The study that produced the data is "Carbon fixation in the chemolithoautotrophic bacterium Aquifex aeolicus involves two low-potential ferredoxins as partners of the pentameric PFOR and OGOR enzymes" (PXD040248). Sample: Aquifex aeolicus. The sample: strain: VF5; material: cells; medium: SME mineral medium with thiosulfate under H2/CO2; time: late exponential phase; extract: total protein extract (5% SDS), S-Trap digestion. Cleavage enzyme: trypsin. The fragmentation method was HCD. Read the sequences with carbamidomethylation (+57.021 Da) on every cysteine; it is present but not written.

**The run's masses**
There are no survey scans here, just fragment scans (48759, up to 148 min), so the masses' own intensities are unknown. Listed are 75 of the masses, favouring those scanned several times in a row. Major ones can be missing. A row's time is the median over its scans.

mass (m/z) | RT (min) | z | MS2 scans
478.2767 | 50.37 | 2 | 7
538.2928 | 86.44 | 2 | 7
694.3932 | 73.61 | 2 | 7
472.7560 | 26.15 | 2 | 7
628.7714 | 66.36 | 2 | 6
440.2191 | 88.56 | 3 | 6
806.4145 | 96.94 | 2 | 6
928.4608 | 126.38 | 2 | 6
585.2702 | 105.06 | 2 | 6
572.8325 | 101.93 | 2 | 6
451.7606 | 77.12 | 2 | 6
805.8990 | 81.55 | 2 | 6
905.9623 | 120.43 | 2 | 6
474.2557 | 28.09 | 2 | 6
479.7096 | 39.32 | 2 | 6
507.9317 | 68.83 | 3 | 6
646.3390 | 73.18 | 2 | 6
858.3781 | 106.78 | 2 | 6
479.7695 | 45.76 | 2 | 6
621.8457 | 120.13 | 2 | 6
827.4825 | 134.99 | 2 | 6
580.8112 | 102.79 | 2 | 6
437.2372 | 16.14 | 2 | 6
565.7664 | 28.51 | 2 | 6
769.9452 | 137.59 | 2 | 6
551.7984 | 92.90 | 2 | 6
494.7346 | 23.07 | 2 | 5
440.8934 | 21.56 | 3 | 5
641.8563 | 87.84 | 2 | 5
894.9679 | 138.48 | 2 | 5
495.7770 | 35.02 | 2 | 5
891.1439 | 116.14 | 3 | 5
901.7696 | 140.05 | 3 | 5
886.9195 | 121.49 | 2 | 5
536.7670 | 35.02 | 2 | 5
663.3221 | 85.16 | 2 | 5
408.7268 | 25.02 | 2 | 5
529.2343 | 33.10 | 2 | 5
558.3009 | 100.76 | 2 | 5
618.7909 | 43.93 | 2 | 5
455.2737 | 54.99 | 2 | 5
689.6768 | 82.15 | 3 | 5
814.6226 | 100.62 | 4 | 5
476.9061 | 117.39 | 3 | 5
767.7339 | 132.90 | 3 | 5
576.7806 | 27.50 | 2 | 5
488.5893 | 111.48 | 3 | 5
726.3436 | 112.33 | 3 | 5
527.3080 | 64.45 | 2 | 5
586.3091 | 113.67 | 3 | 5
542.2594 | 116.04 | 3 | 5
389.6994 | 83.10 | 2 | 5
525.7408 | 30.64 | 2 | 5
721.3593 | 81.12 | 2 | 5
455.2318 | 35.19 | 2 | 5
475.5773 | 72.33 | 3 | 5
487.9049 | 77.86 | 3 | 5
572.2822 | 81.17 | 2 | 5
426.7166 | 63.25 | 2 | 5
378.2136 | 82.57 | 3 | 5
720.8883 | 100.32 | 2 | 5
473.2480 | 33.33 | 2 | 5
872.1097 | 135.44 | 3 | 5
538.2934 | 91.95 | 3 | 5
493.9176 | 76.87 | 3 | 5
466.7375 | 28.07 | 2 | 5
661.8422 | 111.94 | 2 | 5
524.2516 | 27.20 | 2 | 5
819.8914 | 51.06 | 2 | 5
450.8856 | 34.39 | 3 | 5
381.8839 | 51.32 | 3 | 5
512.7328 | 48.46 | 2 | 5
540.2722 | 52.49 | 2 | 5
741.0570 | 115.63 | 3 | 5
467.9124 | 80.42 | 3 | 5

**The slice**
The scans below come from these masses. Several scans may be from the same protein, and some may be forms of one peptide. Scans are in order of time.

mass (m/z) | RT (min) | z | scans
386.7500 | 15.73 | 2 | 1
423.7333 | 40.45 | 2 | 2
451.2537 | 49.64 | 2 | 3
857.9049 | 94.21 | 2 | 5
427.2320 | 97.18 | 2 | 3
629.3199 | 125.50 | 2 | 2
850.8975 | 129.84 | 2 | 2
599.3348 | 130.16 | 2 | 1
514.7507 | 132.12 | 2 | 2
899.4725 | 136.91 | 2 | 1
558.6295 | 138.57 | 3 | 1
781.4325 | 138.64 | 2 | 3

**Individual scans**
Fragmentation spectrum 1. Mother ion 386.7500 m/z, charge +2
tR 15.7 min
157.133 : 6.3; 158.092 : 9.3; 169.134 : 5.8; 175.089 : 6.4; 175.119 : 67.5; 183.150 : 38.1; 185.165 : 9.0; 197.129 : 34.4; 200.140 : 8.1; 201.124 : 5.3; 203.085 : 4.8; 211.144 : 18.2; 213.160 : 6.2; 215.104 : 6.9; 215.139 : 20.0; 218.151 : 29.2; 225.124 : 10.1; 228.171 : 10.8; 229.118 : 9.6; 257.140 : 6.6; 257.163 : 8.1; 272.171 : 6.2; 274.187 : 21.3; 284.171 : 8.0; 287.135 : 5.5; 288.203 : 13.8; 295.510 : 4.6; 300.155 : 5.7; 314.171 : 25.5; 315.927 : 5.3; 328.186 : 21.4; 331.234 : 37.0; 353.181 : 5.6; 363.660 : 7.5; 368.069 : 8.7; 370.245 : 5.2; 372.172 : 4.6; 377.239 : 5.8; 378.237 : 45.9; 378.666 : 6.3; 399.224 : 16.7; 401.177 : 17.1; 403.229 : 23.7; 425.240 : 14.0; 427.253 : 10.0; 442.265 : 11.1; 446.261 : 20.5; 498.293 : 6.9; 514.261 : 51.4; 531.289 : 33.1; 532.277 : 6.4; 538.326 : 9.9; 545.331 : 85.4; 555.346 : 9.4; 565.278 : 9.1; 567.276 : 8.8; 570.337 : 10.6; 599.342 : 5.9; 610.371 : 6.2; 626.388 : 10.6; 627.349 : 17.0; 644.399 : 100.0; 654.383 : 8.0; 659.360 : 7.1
Possible sequences:
1. KVVDLAK, probability 99%
From: Nicotinate phosphoribosyltransferase (aq_1056, O67155)
Labelled peaks: 218.151 = y(2) +AK | 331.234 = y(3) +L | 446.261 = y(4) +D | 545.331 = y(5) +V | 644.399 = y(6) +V | 228.171 = b(2) +KV | 442.265 = b(4) +VD | 555.346 = b(5) +L | 626.388 = b(6) +A | 200.140 = y(2)-H2O | 201.124 = y(2)-NH3 | 211.144 = b(2)-NH3 | 425.240 = b(4)-NH3 | 538.326 = b(5)-NH3 | 378.237 = parent-NH3++ | 300.155 = internal DLA | 314.171 = internal VVD | 328.186 = internal VDL | 399.224 = internal VDLA | 427.253 = internal VVDL

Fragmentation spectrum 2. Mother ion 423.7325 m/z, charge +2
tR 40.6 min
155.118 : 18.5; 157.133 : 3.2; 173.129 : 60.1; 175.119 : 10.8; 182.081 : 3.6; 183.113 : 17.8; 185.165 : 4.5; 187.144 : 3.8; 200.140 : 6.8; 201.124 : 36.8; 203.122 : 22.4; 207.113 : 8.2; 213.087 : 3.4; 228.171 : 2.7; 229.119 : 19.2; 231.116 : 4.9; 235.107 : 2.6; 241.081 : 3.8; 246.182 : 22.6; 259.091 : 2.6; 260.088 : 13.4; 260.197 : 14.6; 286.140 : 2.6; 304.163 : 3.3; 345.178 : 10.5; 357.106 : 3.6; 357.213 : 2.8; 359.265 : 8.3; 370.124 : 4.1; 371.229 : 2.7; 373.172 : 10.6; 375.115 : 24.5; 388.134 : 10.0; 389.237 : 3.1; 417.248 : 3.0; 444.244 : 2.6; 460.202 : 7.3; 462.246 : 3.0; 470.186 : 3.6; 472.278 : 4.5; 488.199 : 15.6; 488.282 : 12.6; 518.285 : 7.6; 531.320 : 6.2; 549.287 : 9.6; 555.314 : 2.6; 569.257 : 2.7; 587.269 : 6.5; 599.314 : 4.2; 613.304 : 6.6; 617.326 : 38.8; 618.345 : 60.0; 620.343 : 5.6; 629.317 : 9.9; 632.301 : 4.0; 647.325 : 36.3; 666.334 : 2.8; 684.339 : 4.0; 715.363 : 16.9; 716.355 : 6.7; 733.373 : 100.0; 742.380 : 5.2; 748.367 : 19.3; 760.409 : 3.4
Possible sequences:
1. IDSGDIVK, probability 99%
From: Nicotinate phosphoribosyltransferase (aq_1056, O67155)
Labelled peaks: 246.182 = y(2) +VK | 359.265 = y(3) +I | 531.320 = y(5) +GD | 618.345 = y(6) +S | 733.373 = y(7) +D | 229.119 = b(2) +ID | 373.172 = b(4) +SG | 488.199 = b(5) +D | 228.171 = y(2)-H2O | 715.363 = y(7)-H2O | 470.186 = b(5)-H2O | 201.124 = a(2) | 345.178 = a(4) | 460.202 = a(5) | 260.088 = internal DSG | 286.140 = internal GDI | 375.115 = internal DSGD
Further peaks fit a co-eluting peptide: VMEALER (2+, m/z 424.22): 175.119 = y(1) | 231.116 = b(2) | 304.163 = y(2) | 417.248 = y(3) | 488.282 = y(4) | 617.326 = y(5) | 748.367 = y(6)

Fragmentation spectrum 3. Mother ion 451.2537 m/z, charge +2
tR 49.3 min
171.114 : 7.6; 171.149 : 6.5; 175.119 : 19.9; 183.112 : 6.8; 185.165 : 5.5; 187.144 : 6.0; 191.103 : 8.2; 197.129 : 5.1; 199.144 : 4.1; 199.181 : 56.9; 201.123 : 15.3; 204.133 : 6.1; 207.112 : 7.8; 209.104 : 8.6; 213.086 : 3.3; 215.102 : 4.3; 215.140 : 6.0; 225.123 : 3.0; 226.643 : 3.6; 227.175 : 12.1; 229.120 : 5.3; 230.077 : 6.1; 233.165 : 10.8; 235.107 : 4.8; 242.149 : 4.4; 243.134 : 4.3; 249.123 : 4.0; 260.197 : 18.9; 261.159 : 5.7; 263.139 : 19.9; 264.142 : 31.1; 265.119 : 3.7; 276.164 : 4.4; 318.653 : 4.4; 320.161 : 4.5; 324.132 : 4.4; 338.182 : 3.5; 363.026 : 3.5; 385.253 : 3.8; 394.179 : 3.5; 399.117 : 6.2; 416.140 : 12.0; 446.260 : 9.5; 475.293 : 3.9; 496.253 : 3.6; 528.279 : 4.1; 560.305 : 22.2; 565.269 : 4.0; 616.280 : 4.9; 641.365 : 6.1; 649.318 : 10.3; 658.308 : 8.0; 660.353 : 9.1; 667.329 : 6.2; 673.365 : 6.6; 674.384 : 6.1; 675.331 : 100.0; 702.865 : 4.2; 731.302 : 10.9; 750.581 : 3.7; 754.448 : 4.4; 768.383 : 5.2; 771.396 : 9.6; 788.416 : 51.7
Possible sequences:
1. LLDNGELK, probability 85%
Labelled peaks: 260.197 = y(2) +LK | 446.260 = y(4) +GE | 560.305 = y(5) +N | 675.331 = y(6) +D | 788.416 = y(7) +L | 227.175 = b(2) +LL | 658.308 = y(6)-NH3 | 771.396 = y(7)-NH3 | 199.181 = a(2) | 201.123 = internal LD-CO | 215.140 = internal EL-CO | 225.123 = internal EL-H2O | 229.120 = internal LD | 230.077 = internal DN | 243.134 = internal EL | 416.140 = internal DNGE

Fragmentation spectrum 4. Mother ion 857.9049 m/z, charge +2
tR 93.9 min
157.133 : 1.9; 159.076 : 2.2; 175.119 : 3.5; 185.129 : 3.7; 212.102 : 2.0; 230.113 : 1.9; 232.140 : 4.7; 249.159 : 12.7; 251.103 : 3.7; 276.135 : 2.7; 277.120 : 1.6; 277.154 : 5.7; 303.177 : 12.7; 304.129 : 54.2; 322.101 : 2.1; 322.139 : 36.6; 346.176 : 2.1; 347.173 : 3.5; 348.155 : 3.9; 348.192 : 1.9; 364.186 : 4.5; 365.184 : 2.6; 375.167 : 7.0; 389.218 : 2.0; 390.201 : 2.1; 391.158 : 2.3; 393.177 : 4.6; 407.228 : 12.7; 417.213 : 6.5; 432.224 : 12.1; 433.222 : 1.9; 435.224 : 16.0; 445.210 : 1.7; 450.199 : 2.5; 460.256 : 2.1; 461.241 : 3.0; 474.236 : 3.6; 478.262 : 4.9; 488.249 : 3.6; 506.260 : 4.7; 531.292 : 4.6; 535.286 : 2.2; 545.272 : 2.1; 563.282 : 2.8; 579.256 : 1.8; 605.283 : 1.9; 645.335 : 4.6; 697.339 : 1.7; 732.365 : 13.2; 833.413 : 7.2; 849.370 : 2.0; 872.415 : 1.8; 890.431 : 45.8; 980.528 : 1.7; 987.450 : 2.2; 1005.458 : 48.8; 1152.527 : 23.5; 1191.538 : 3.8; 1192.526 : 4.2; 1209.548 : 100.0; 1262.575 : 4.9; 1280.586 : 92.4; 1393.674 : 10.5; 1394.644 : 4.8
Possible sequences:
1. ASYIAGFDGTSNVEAGR, probability 99%
From: Nicotinate phosphoribosyltransferase (aq_1056, O67155)
Labelled peaks: 175.119 = y(1) +R | 232.140 = y(2) +G | 303.177 = y(3) +A | 432.224 = y(4) +E | 531.292 = y(5) +V | 645.335 = y(6) +N | 732.365 = y(7) +S | 833.413 = y(8) +T | 417.213 = y(8)++ | 890.431 = y(9) +G | 1005.458 = y(10) +D | 1152.527 = y(11) +F | 1209.548 = y(12) +G | 605.283 = y(12)++ | 1280.586 = y(13) +A | 1393.674 = y(14) +I | 697.339 = y(14)++ | 159.076 = b(2) +AS | 322.139 = b(3) +Y | 435.224 = b(4) +I | 506.260 = b(5) +A | 563.282 = b(6) +G | 872.415 = y(9)-H2O | 987.450 = y(10)-H2O | 1191.538 = y(12)-H2O | 1192.526 = y(12)-NH3 | 1262.575 = y(13)-H2O | 304.129 = b(3)-H2O | 488.249 = b(5)-H2O | 545.272 = b(6)-H2O | 407.228 = a(4) | 535.286 = a(6) | 157.133 = internal IA-CO | 185.129 = internal IA | 249.159 = internal YI-CO | 251.103 = internal SY | 276.135 = internal AGF | 277.154 = internal YI | 346.176 = internal SYI-H2O | 348.192 = internal YIA | 364.186 = internal SYI | 389.218 = internal IAGF | 391.158 = internal AGFD

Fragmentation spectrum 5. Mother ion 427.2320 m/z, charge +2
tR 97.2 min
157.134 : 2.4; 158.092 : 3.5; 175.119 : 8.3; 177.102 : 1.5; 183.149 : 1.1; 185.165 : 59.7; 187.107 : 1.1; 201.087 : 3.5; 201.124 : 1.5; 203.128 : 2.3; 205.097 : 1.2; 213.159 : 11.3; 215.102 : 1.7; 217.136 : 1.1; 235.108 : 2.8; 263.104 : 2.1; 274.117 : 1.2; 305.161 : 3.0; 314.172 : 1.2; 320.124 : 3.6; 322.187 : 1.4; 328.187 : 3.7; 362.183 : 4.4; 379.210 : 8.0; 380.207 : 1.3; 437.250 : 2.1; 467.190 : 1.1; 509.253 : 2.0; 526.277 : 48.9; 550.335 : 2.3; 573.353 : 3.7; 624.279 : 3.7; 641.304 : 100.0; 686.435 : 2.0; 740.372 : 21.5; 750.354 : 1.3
Possible sequences:
1. LVDFGFR, probability 99%
From: Nicotinate phosphoribosyltransferase (aq_1056, O67155)
Labelled peaks: 175.119 = y(1) +R | 322.187 = y(2) +F | 379.210 = y(3) +G | 526.277 = y(4) +F | 641.304 = y(5) +D | 740.372 = y(6) +V | 213.159 = b(2) +LV | 328.187 = b(3) +D | 158.092 = y(1)-NH3 | 305.161 = y(2)-NH3 | 362.183 = y(3)-NH3 | 509.253 = y(4)-NH3 | 624.279 = y(5)-NH3 | 185.165 = a(2) | 177.102 = internal FG-CO | 187.107 = internal VD-CO | 205.097 = internal FG | 215.102 = internal VD | 235.108 = internal DF-CO | 263.104 = internal DF | 320.124 = internal DFG | 467.190 = internal DFGF

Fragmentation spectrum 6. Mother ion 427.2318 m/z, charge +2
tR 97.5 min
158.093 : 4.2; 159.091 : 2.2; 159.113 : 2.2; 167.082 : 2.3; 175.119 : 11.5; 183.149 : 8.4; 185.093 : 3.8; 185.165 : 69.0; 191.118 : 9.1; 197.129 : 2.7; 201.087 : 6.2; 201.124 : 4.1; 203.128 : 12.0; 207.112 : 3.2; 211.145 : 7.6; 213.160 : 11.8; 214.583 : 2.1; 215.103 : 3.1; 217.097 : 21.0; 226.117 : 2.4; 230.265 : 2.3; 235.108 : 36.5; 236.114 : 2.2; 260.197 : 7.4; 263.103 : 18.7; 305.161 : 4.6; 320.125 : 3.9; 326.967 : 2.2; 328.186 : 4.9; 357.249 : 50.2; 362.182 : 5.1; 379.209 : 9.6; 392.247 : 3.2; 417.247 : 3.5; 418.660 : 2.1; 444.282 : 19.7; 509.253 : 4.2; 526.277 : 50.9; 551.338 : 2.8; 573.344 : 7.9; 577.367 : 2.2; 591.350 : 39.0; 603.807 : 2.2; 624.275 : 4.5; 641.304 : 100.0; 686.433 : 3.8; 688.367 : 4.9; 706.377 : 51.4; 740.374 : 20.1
The same precursor as scan 5 and at about the same time. Shared peaks include that scan's b(2), b(3), y(1), y(3), y(4), y(5) and y(6).
Possible sequences:
1. LVDFGFR, probability 99%
From: Nicotinate phosphoribosyltransferase (aq_1056, O67155)
Labelled peaks: 175.119 = y(1) +R | 379.209 = y(3) +GF | 526.277 = y(4) +F | 641.304 = y(5) +D | 740.374 = y(6) +V | 213.160 = b(2) +LV | 328.186 = b(3) +D | 158.093 = y(1)-NH3 | 305.161 = y(2)-NH3 | 362.182 = y(3)-NH3 | 509.253 = y(4)-NH3 | 624.275 = y(5)-NH3 | 185.165 = a(2) | 215.103 = internal VD | 320.125 = internal DFG
Further peaks fit a co-eluting peptide: FDFSPLK (2+, m/z 427.23): 260.197 = y(2) | 263.103 = b(2) | 357.249 = y(3) | 444.282 = y(4) | 591.350 = y(5) | 706.377 = y(6)

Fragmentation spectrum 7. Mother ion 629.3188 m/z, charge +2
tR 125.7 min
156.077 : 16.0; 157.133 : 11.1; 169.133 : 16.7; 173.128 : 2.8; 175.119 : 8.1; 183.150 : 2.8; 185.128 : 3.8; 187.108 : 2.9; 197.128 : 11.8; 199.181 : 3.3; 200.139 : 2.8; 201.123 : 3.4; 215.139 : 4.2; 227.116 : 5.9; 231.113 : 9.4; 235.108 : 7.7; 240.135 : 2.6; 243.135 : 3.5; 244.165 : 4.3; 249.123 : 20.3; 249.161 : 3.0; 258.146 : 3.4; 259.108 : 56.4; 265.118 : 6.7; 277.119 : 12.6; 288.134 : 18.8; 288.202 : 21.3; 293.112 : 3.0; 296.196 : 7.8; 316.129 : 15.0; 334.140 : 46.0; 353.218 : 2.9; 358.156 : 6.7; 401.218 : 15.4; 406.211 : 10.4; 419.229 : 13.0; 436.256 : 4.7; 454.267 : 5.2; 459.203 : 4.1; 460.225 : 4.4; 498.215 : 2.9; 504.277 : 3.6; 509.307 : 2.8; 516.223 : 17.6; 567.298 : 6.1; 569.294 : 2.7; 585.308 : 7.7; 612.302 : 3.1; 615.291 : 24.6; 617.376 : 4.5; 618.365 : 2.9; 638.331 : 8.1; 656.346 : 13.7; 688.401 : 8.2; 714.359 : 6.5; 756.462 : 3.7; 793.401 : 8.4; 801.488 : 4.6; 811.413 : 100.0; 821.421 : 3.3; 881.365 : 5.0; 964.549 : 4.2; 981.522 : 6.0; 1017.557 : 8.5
Possible sequences:
1. EFGIPVVGTMAH, probability 99%
From: Nicotinate phosphoribosyltransferase (aq_1056, O67155)
Labelled peaks: 156.077 = y(1) +H | 227.116 = y(2) +A | 358.156 = y(3) +M | 459.203 = y(4) +T | 516.223 = y(5) +G | 615.291 = y(6) +V | 714.359 = y(7) +V | 811.413 = y(8) +P | 406.211 = y(8)++ | 981.522 = y(10) +GI | 277.119 = b(2) +EF | 334.140 = b(3) +G | 498.215 = y(5)-H2O | 793.401 = y(8)-H2O | 259.108 = b(2)-H2O | 316.129 = b(3)-H2O | 249.123 = a(2) | 169.133 = internal PV-CO | 197.128 = internal PV | 240.135 = internal VGT-H2O | 258.146 = internal VGT | 296.196 = internal PVV | 353.218 = internal PVVG | 454.267 = internal PVVGT | 585.308 = internal PVVGTM

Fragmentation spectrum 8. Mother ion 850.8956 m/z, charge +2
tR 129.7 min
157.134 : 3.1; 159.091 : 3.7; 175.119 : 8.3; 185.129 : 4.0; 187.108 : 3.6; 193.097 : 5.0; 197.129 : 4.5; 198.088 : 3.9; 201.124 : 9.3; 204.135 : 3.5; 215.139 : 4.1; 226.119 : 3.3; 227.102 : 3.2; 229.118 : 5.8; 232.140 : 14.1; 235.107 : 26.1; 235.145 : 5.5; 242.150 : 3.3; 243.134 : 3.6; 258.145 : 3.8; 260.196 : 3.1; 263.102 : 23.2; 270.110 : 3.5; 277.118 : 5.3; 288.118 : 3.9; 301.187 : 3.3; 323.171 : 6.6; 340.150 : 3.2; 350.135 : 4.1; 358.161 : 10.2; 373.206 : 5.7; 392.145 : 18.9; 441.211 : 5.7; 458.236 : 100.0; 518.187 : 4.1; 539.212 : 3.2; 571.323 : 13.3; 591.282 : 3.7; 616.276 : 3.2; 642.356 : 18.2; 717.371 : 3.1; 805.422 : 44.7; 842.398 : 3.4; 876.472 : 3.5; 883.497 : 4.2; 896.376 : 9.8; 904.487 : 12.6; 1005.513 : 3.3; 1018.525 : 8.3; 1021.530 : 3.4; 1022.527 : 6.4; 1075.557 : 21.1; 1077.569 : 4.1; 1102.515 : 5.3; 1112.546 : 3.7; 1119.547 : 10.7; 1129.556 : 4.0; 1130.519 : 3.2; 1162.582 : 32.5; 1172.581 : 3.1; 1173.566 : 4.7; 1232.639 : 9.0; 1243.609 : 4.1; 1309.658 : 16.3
Possible sequences:
1. DFEFSGNVYAIPEGR, probability 99%
From: Nicotinate phosphoribosyltransferase (aq_1056, O67155)
Labelled peaks: 175.119 = y(1) +R | 232.140 = y(2) +G | 458.236 = y(4) +PE | 571.323 = y(5) +I | 642.356 = y(6) +A | 805.422 = y(7) +Y | 904.487 = y(8) +V | 1018.525 = y(9) +N | 1075.557 = y(10) +G | 1162.582 = y(11) +S | 1309.658 = y(12) +F | 263.102 = b(2) +DF | 392.145 = b(3) +E | 539.212 = b(4) +F | 896.376 = b(8) | 441.211 = y(4)-NH3 | 235.107 = a(2) | 842.398 = parent-NH3++ | 157.134 = internal AI-CO | 185.129 = internal AI | 227.102 = internal PE | 277.118 = internal FE

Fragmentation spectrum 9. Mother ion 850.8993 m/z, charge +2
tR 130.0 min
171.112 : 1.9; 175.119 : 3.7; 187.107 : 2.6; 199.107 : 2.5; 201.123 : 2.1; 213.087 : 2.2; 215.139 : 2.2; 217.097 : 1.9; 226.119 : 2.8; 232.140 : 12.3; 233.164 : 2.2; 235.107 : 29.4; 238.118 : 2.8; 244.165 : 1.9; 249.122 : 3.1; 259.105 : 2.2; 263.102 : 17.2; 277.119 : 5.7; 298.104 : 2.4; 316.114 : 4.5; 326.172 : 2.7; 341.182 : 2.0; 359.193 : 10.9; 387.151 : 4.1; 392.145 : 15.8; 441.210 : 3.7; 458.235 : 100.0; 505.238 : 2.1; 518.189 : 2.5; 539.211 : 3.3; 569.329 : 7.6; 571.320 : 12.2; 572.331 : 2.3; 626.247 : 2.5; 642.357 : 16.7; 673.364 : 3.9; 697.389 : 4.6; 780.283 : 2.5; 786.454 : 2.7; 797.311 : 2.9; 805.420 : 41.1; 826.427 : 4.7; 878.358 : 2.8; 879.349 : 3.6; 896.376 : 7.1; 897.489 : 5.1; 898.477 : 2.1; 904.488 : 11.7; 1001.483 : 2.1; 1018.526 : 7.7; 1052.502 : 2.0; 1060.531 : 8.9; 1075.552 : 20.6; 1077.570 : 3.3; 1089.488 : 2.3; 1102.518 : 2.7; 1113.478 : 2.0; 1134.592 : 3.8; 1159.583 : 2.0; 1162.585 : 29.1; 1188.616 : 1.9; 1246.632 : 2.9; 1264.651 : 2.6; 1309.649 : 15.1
The same precursor as scan 8 and at about the same time. The peaks in common include scan 8's y(5), y(6), y(7), y(8), y(9), y(10), y(11) and y(12).
Possible sequences:
1. DFEFSGNVYAIPEGR, probability 99%
From: Nicotinate phosphoribosyltransferase (aq_1056, O67155)
Labelled peaks: 175.119 = y(1) +R | 232.140 = y(2) +G | 458.235 = y(4) +PE | 571.320 = y(5) +I | 642.357 = y(6) +A | 805.420 = y(7) +Y | 904.488 = y(8) +V | 1018.526 = y(9) +N | 1075.552 = y(10) +G | 1162.585 = y(11) +S | 1309.649 = y(12) +F | 263.102 = b(2) +DF | 392.145 = b(3) +E | 539.211 = b(4) +F | 626.247 = b(5) +S | 797.311 = b(7) +GN | 896.376 = b(8) +V | 441.210 = y(4)-NH3 | 780.283 = b(7)-NH3 | 879.349 = b(8)-NH3 | 235.107 = a(2) | 249.122 = internal FE-CO | 259.105 = internal SGN | 277.119 = internal FE

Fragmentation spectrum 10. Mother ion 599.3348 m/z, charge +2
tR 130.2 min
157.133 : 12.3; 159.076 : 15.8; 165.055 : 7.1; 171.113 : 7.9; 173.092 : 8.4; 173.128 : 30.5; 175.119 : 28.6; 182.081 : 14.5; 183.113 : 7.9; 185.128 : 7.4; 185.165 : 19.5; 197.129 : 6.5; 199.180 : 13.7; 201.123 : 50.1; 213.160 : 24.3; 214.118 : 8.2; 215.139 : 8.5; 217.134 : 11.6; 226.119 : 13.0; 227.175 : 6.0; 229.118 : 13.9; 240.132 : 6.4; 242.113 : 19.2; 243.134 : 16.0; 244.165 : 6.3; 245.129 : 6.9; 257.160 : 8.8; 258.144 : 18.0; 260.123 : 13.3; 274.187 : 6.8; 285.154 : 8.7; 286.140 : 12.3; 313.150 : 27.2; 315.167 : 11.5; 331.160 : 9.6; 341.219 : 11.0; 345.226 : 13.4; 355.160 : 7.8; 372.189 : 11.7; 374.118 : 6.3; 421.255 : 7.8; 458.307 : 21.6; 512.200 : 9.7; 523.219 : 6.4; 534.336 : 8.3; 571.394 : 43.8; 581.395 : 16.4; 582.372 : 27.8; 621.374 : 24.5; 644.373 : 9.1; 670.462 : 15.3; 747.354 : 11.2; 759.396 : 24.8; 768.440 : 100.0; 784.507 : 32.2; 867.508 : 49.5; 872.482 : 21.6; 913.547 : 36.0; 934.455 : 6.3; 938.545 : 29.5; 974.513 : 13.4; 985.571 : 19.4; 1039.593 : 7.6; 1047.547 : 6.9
Possible sequences:
1. TGTAVFSLFVR, probability 99%
From: Nicotinate phosphoribosyltransferase (aq_1056, O67155)
Labelled peaks: 175.119 = y(1) +R | 274.187 = y(2) +V | 421.255 = y(3) +F | 534.336 = y(4) +L | 621.374 = y(5) +S | 768.440 = y(6) +F | 867.508 = y(7) +V | 938.545 = y(8) +A | 1039.593 = y(9) +T | 159.076 = b(2) +TG | 260.123 = b(3) +T | 331.160 = b(4) +A | 257.160 = y(2)-NH3 | 242.113 = b(3)-H2O | 313.150 = b(4)-H2O | 759.396 = b(8)-H2O

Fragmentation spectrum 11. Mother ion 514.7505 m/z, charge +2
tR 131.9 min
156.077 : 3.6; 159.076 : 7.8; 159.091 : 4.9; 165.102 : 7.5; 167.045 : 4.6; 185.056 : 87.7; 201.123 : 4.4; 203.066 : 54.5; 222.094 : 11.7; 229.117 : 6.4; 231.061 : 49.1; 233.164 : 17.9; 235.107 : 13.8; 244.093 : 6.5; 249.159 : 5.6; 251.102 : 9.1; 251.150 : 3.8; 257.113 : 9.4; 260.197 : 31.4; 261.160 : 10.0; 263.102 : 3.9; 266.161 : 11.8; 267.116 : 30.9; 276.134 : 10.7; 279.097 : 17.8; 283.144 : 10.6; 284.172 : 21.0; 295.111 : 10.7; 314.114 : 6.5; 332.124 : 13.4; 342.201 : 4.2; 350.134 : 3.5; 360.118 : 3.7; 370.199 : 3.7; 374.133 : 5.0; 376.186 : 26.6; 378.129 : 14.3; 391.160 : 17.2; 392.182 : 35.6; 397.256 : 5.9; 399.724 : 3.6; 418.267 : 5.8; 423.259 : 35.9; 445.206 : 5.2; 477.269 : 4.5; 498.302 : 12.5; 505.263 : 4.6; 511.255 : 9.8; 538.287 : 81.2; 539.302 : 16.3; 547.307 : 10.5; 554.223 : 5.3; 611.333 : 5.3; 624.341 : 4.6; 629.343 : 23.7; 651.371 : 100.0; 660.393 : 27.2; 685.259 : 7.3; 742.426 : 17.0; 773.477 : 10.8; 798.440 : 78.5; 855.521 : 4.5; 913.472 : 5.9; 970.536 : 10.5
Possible sequences:
1. DDFLDYLK, probability 99%
From: Nicotinate phosphoribosyltransferase (aq_1056, O67155)
Labelled peaks: 260.197 = y(2) +LK | 423.259 = y(3) +Y | 538.287 = y(4) +D | 651.371 = y(5) +L | 798.440 = y(6) +F | 399.724 = y(6)++ | 913.472 = y(7) +D | 231.061 = b(2) +DD | 378.129 = b(3) +F | 360.118 = b(3)-H2O | 203.066 = a(2) | 350.134 = a(3) | 201.123 = internal LD-CO | 229.117 = internal LD | 233.164 = internal FL-CO | 235.107 = internal DF-CO | 251.102 = internal DY-CO | 261.160 = internal FL | 263.102 = internal DF | 279.097 = internal DY | 376.186 = internal DFL | 392.182 = internal LDY | 505.263 = internal LDYL
Further peaks fit a co-eluting peptide: MYFQDIIMTLHK (3+, m/z 513.93): 284.172 = y(2) | 295.111 = b(2) | 397.256 = y(3) | 498.302 = y(4) | 629.343 = y(5) | 685.259 = b(5) | 742.426 = y(6) | 970.536 = y(8)

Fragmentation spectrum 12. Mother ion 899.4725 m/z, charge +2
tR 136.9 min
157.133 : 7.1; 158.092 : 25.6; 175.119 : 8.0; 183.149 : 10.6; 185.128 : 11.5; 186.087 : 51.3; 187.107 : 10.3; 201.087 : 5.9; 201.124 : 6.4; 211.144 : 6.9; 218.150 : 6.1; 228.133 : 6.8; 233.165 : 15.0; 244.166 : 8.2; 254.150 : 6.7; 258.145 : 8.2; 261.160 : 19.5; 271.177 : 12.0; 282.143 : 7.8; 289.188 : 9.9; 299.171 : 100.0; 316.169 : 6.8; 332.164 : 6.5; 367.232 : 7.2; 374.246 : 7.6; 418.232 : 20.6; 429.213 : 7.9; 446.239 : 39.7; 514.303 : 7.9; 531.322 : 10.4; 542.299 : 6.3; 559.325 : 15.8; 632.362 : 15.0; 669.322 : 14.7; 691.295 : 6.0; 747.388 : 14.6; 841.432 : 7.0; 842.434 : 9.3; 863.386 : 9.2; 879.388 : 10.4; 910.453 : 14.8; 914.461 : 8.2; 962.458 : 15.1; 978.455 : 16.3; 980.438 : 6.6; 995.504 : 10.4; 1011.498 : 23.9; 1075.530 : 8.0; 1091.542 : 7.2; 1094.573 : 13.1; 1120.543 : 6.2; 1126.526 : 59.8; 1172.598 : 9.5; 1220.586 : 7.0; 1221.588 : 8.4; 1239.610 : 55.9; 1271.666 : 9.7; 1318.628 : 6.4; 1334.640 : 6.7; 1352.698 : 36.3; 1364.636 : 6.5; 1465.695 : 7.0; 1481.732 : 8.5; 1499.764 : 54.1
Possible sequences:
1. NAIFLIDTYDTIEAAK, probability 90%
From: Nicotinate phosphoribosyltransferase (aq_1056, O67155)
Labelled peaks: 218.150 = y(2) +AK | 289.188 = y(3) +A | 418.232 = y(4) +E | 632.362 = y(6) +TI | 747.388 = y(7) +D | 910.453 = y(8) +Y | 1011.498 = y(9) +T | 1126.526 = y(10) +D | 1239.610 = y(11) +I | 1352.698 = y(12) +L | 1499.764 = y(13) +F | 186.087 = b(2) +NA | 299.171 = b(3) +I | 446.239 = b(4) +F | 559.325 = b(5) +L | 201.124 = y(2)-NH3 | 282.143 = b(3)-NH3 | 429.213 = b(4)-NH3 | 542.299 = b(5)-NH3 | 158.092 = a(2) | 271.177 = a(3) | 201.087 = internal EA | 233.165 = internal IF-CO | 261.160 = internal IF | 374.246 = internal IFL
Further peaks fit a co-eluting peptide: ALMFNEIVDEEIAM[Oxidation]R (2+, m/z 898.93): 175.119 = y(1) | 185.128 = b(2) | 316.169 = b(3) | 879.388 = y(7) | 978.455 = y(8) | 1091.542 = y(9) | 1220.586 = y(10)

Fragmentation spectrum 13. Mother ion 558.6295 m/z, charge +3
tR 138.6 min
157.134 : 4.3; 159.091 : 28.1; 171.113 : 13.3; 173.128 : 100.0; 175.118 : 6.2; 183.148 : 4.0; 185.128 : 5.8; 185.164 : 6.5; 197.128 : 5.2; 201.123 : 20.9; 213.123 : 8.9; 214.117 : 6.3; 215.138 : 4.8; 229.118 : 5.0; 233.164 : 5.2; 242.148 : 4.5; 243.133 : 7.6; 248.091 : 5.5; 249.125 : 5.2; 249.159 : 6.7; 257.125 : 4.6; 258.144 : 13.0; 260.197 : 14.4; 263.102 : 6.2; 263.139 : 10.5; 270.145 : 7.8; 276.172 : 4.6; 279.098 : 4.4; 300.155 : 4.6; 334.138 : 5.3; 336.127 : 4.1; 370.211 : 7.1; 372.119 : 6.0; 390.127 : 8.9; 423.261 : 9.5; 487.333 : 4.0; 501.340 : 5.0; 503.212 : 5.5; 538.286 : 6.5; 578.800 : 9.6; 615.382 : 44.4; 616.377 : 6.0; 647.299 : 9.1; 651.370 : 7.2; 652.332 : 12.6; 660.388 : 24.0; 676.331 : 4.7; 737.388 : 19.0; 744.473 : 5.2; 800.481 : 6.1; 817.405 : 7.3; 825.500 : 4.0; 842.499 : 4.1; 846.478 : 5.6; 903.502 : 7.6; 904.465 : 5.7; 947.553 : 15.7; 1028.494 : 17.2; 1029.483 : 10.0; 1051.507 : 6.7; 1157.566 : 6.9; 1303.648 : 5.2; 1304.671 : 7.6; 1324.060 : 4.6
Against scan 11, the neutral mass is about 645.38 Da heavier. Shared peaks include that scan's y(2), y(3), y(4) and y(5).
Possible sequences:
1. SLGIFKDDFLDYLK, probability 99%
From: Nicotinate phosphoribosyltransferase (aq_1056, O67155)
Labelled peaks: 260.197 = y(2) +LK | 423.261 = y(3) +Y | 538.286 = y(4) +D | 651.370 = y(5) +L | 1028.494 = y(8) +DDF | 578.800 = y(9)++ +K | 1303.648 = y(10) +F | 652.332 = y(10)++ | 737.388 = y(12)++ +GI | 201.123 = b(2) +SL | 258.144 = b(3) +G | 173.128 = a(2)

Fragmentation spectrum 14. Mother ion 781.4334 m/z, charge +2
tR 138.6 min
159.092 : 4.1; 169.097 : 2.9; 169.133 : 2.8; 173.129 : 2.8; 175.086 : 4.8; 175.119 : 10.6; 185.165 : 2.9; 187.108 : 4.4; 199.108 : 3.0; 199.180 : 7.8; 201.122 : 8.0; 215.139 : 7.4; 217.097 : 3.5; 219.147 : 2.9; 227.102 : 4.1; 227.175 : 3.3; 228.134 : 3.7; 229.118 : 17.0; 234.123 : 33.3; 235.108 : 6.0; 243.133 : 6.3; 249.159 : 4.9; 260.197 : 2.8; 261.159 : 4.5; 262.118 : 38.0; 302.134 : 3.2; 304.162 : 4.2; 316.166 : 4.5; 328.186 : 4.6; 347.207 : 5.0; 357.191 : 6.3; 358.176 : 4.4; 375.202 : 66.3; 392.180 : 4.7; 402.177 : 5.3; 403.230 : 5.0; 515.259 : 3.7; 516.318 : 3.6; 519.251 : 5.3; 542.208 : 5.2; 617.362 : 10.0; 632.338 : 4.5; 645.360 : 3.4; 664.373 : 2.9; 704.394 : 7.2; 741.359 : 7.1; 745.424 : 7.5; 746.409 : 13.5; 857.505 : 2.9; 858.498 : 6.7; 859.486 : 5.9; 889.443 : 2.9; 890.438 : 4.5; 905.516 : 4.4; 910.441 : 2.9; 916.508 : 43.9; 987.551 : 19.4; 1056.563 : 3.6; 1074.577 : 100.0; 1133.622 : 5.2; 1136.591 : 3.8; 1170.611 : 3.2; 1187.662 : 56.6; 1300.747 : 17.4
Possible sequences:
1. NFLISAGLETLVER, probability 99%
From: Nicotinate phosphoribosyltransferase (aq_1056, O67155)
Labelled peaks: 175.119 = y(1) +R | 304.162 = y(2) +E | 403.230 = y(3) +V | 516.318 = y(4) +L | 617.362 = y(5) +T | 746.409 = y(6) +E | 859.486 = y(7) +L | 916.508 = y(8) +G | 987.551 = y(9) +A | 1074.577 = y(10) +S | 1187.662 = y(11) +I | 1300.747 = y(12) +L | 262.118 = b(2) +NF | 375.202 = b(3) +L | 1056.563 = y(10)-H2O | 357.191 = b(3)-H2O | 358.176 = b(3)-NH3 | 234.123 = a(2) | 347.207 = a(3) | 173.129 = internal IS-CO | 199.180 = internal LI-CO | 201.122 = internal IS | 215.139 = internal TL | 227.175 = internal LI | 229.118 = internal VE | 243.133 = internal LE | 261.159 = internal FL

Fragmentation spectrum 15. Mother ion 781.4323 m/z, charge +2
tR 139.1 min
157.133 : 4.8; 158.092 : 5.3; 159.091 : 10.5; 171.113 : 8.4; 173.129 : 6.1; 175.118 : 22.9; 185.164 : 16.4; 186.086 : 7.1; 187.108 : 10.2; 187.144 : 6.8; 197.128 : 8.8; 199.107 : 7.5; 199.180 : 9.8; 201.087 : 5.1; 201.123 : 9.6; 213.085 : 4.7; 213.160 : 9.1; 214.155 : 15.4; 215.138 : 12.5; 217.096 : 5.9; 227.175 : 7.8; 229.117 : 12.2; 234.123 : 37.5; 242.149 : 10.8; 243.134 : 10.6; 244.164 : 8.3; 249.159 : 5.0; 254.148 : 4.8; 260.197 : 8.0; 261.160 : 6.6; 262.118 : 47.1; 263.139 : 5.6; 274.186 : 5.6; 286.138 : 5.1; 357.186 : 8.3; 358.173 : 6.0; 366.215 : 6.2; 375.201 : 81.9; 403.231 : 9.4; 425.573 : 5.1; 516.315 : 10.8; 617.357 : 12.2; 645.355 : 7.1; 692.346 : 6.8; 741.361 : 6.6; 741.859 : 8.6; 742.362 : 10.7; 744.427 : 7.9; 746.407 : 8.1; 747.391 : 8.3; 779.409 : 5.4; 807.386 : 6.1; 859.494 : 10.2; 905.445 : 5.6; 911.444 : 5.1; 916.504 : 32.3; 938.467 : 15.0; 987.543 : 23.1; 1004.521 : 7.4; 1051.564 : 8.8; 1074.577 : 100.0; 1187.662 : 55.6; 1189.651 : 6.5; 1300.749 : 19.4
Same precursor as scan 14 and at about the same time. Recurring here: scan 14's y(5), y(6), y(7), y(8), y(9), y(10), y(11) and y(12).
Possible sequences:
1. NFLISAGLETLVER, probability 99%
From: Nicotinate phosphoribosyltransferase (aq_1056, O67155)
Labelled peaks: 175.118 = y(1) +R | 403.231 = y(3) +VE | 516.315 = y(4) +L | 617.357 = y(5) +T | 746.407 = y(6) +E | 859.494 = y(7) +L | 916.504 = y(8) +G | 987.543 = y(9) +A | 1074.577 = y(10) +S | 1187.662 = y(11) +I | 1300.749 = y(12) +L | 262.118 = b(2) +NF | 375.201 = b(3) +L | 158.092 = y(1)-NH3 | 357.186 = b(3)-H2O | 358.173 = b(3)-NH3 | 234.123 = a(2) | 171.113 = internal GL | 173.129 = internal IS-CO | 185.164 = internal LV-CO | 187.144 = internal TL-CO | 197.128 = internal TL-H2O | 199.180 = internal LI-CO | 201.123 = internal IS | 213.160 = internal LV | 215.138 = internal TL | 227.175 = internal LI | 229.117 = internal VE | 242.149 = internal AGL | 243.134 = internal LE | 261.160 = internal FL

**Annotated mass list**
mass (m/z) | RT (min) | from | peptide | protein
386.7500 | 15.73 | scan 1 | KVVDLAK | Nicotinate phosphoribosyltransferase (O67155)
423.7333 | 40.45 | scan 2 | IDSGDIVK | Nicotinate phosphoribosyltransferase (O67155)
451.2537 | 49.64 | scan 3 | LLDNGELK | -
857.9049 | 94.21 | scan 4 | ASYIAGFDGTSNVEAGR | Nicotinate phosphoribosyltransferase (O67155)
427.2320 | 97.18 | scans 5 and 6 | LVDFGFR | Nicotinate phosphoribosyltransferase (O67155)
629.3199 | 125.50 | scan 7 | EFGIPVVGTMAH | Nicotinate phosphoribosyltransferase (O67155)
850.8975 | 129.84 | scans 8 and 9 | DFEFSGNVYAIPEGR | Nicotinate phosphoribosyltransferase (O67155)
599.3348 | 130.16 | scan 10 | TGTAVFSLFVR | Nicotinate phosphoribosyltransferase (O67155)
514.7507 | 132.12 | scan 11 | DDFLDYLK | Nicotinate phosphoribosyltransferase (O67155)
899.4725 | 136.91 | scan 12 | NAIFLIDTYDTIEAAK | Nicotinate phosphoribosyltransferase (O67155)
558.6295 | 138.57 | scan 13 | SLGIFKDDFLDYLK | Nicotinate phosphoribosyltransferase (O67155)
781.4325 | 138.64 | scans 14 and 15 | NFLISAGLETLVER | Nicotinate phosphoribosyltransferase (O67155)

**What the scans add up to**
- Scans 1, 2, 4, 5, 6, 7, 8, 9, 10, 11, 12, 13, 14 and 15: 11 peptides of Nicotinate phosphoribosyltransferase (aq_1056, O67155). These scans cover residues 25-35, 42-55, 71-99, 150-156, 170-198, 221-243 and 253-260 of its 426 residues.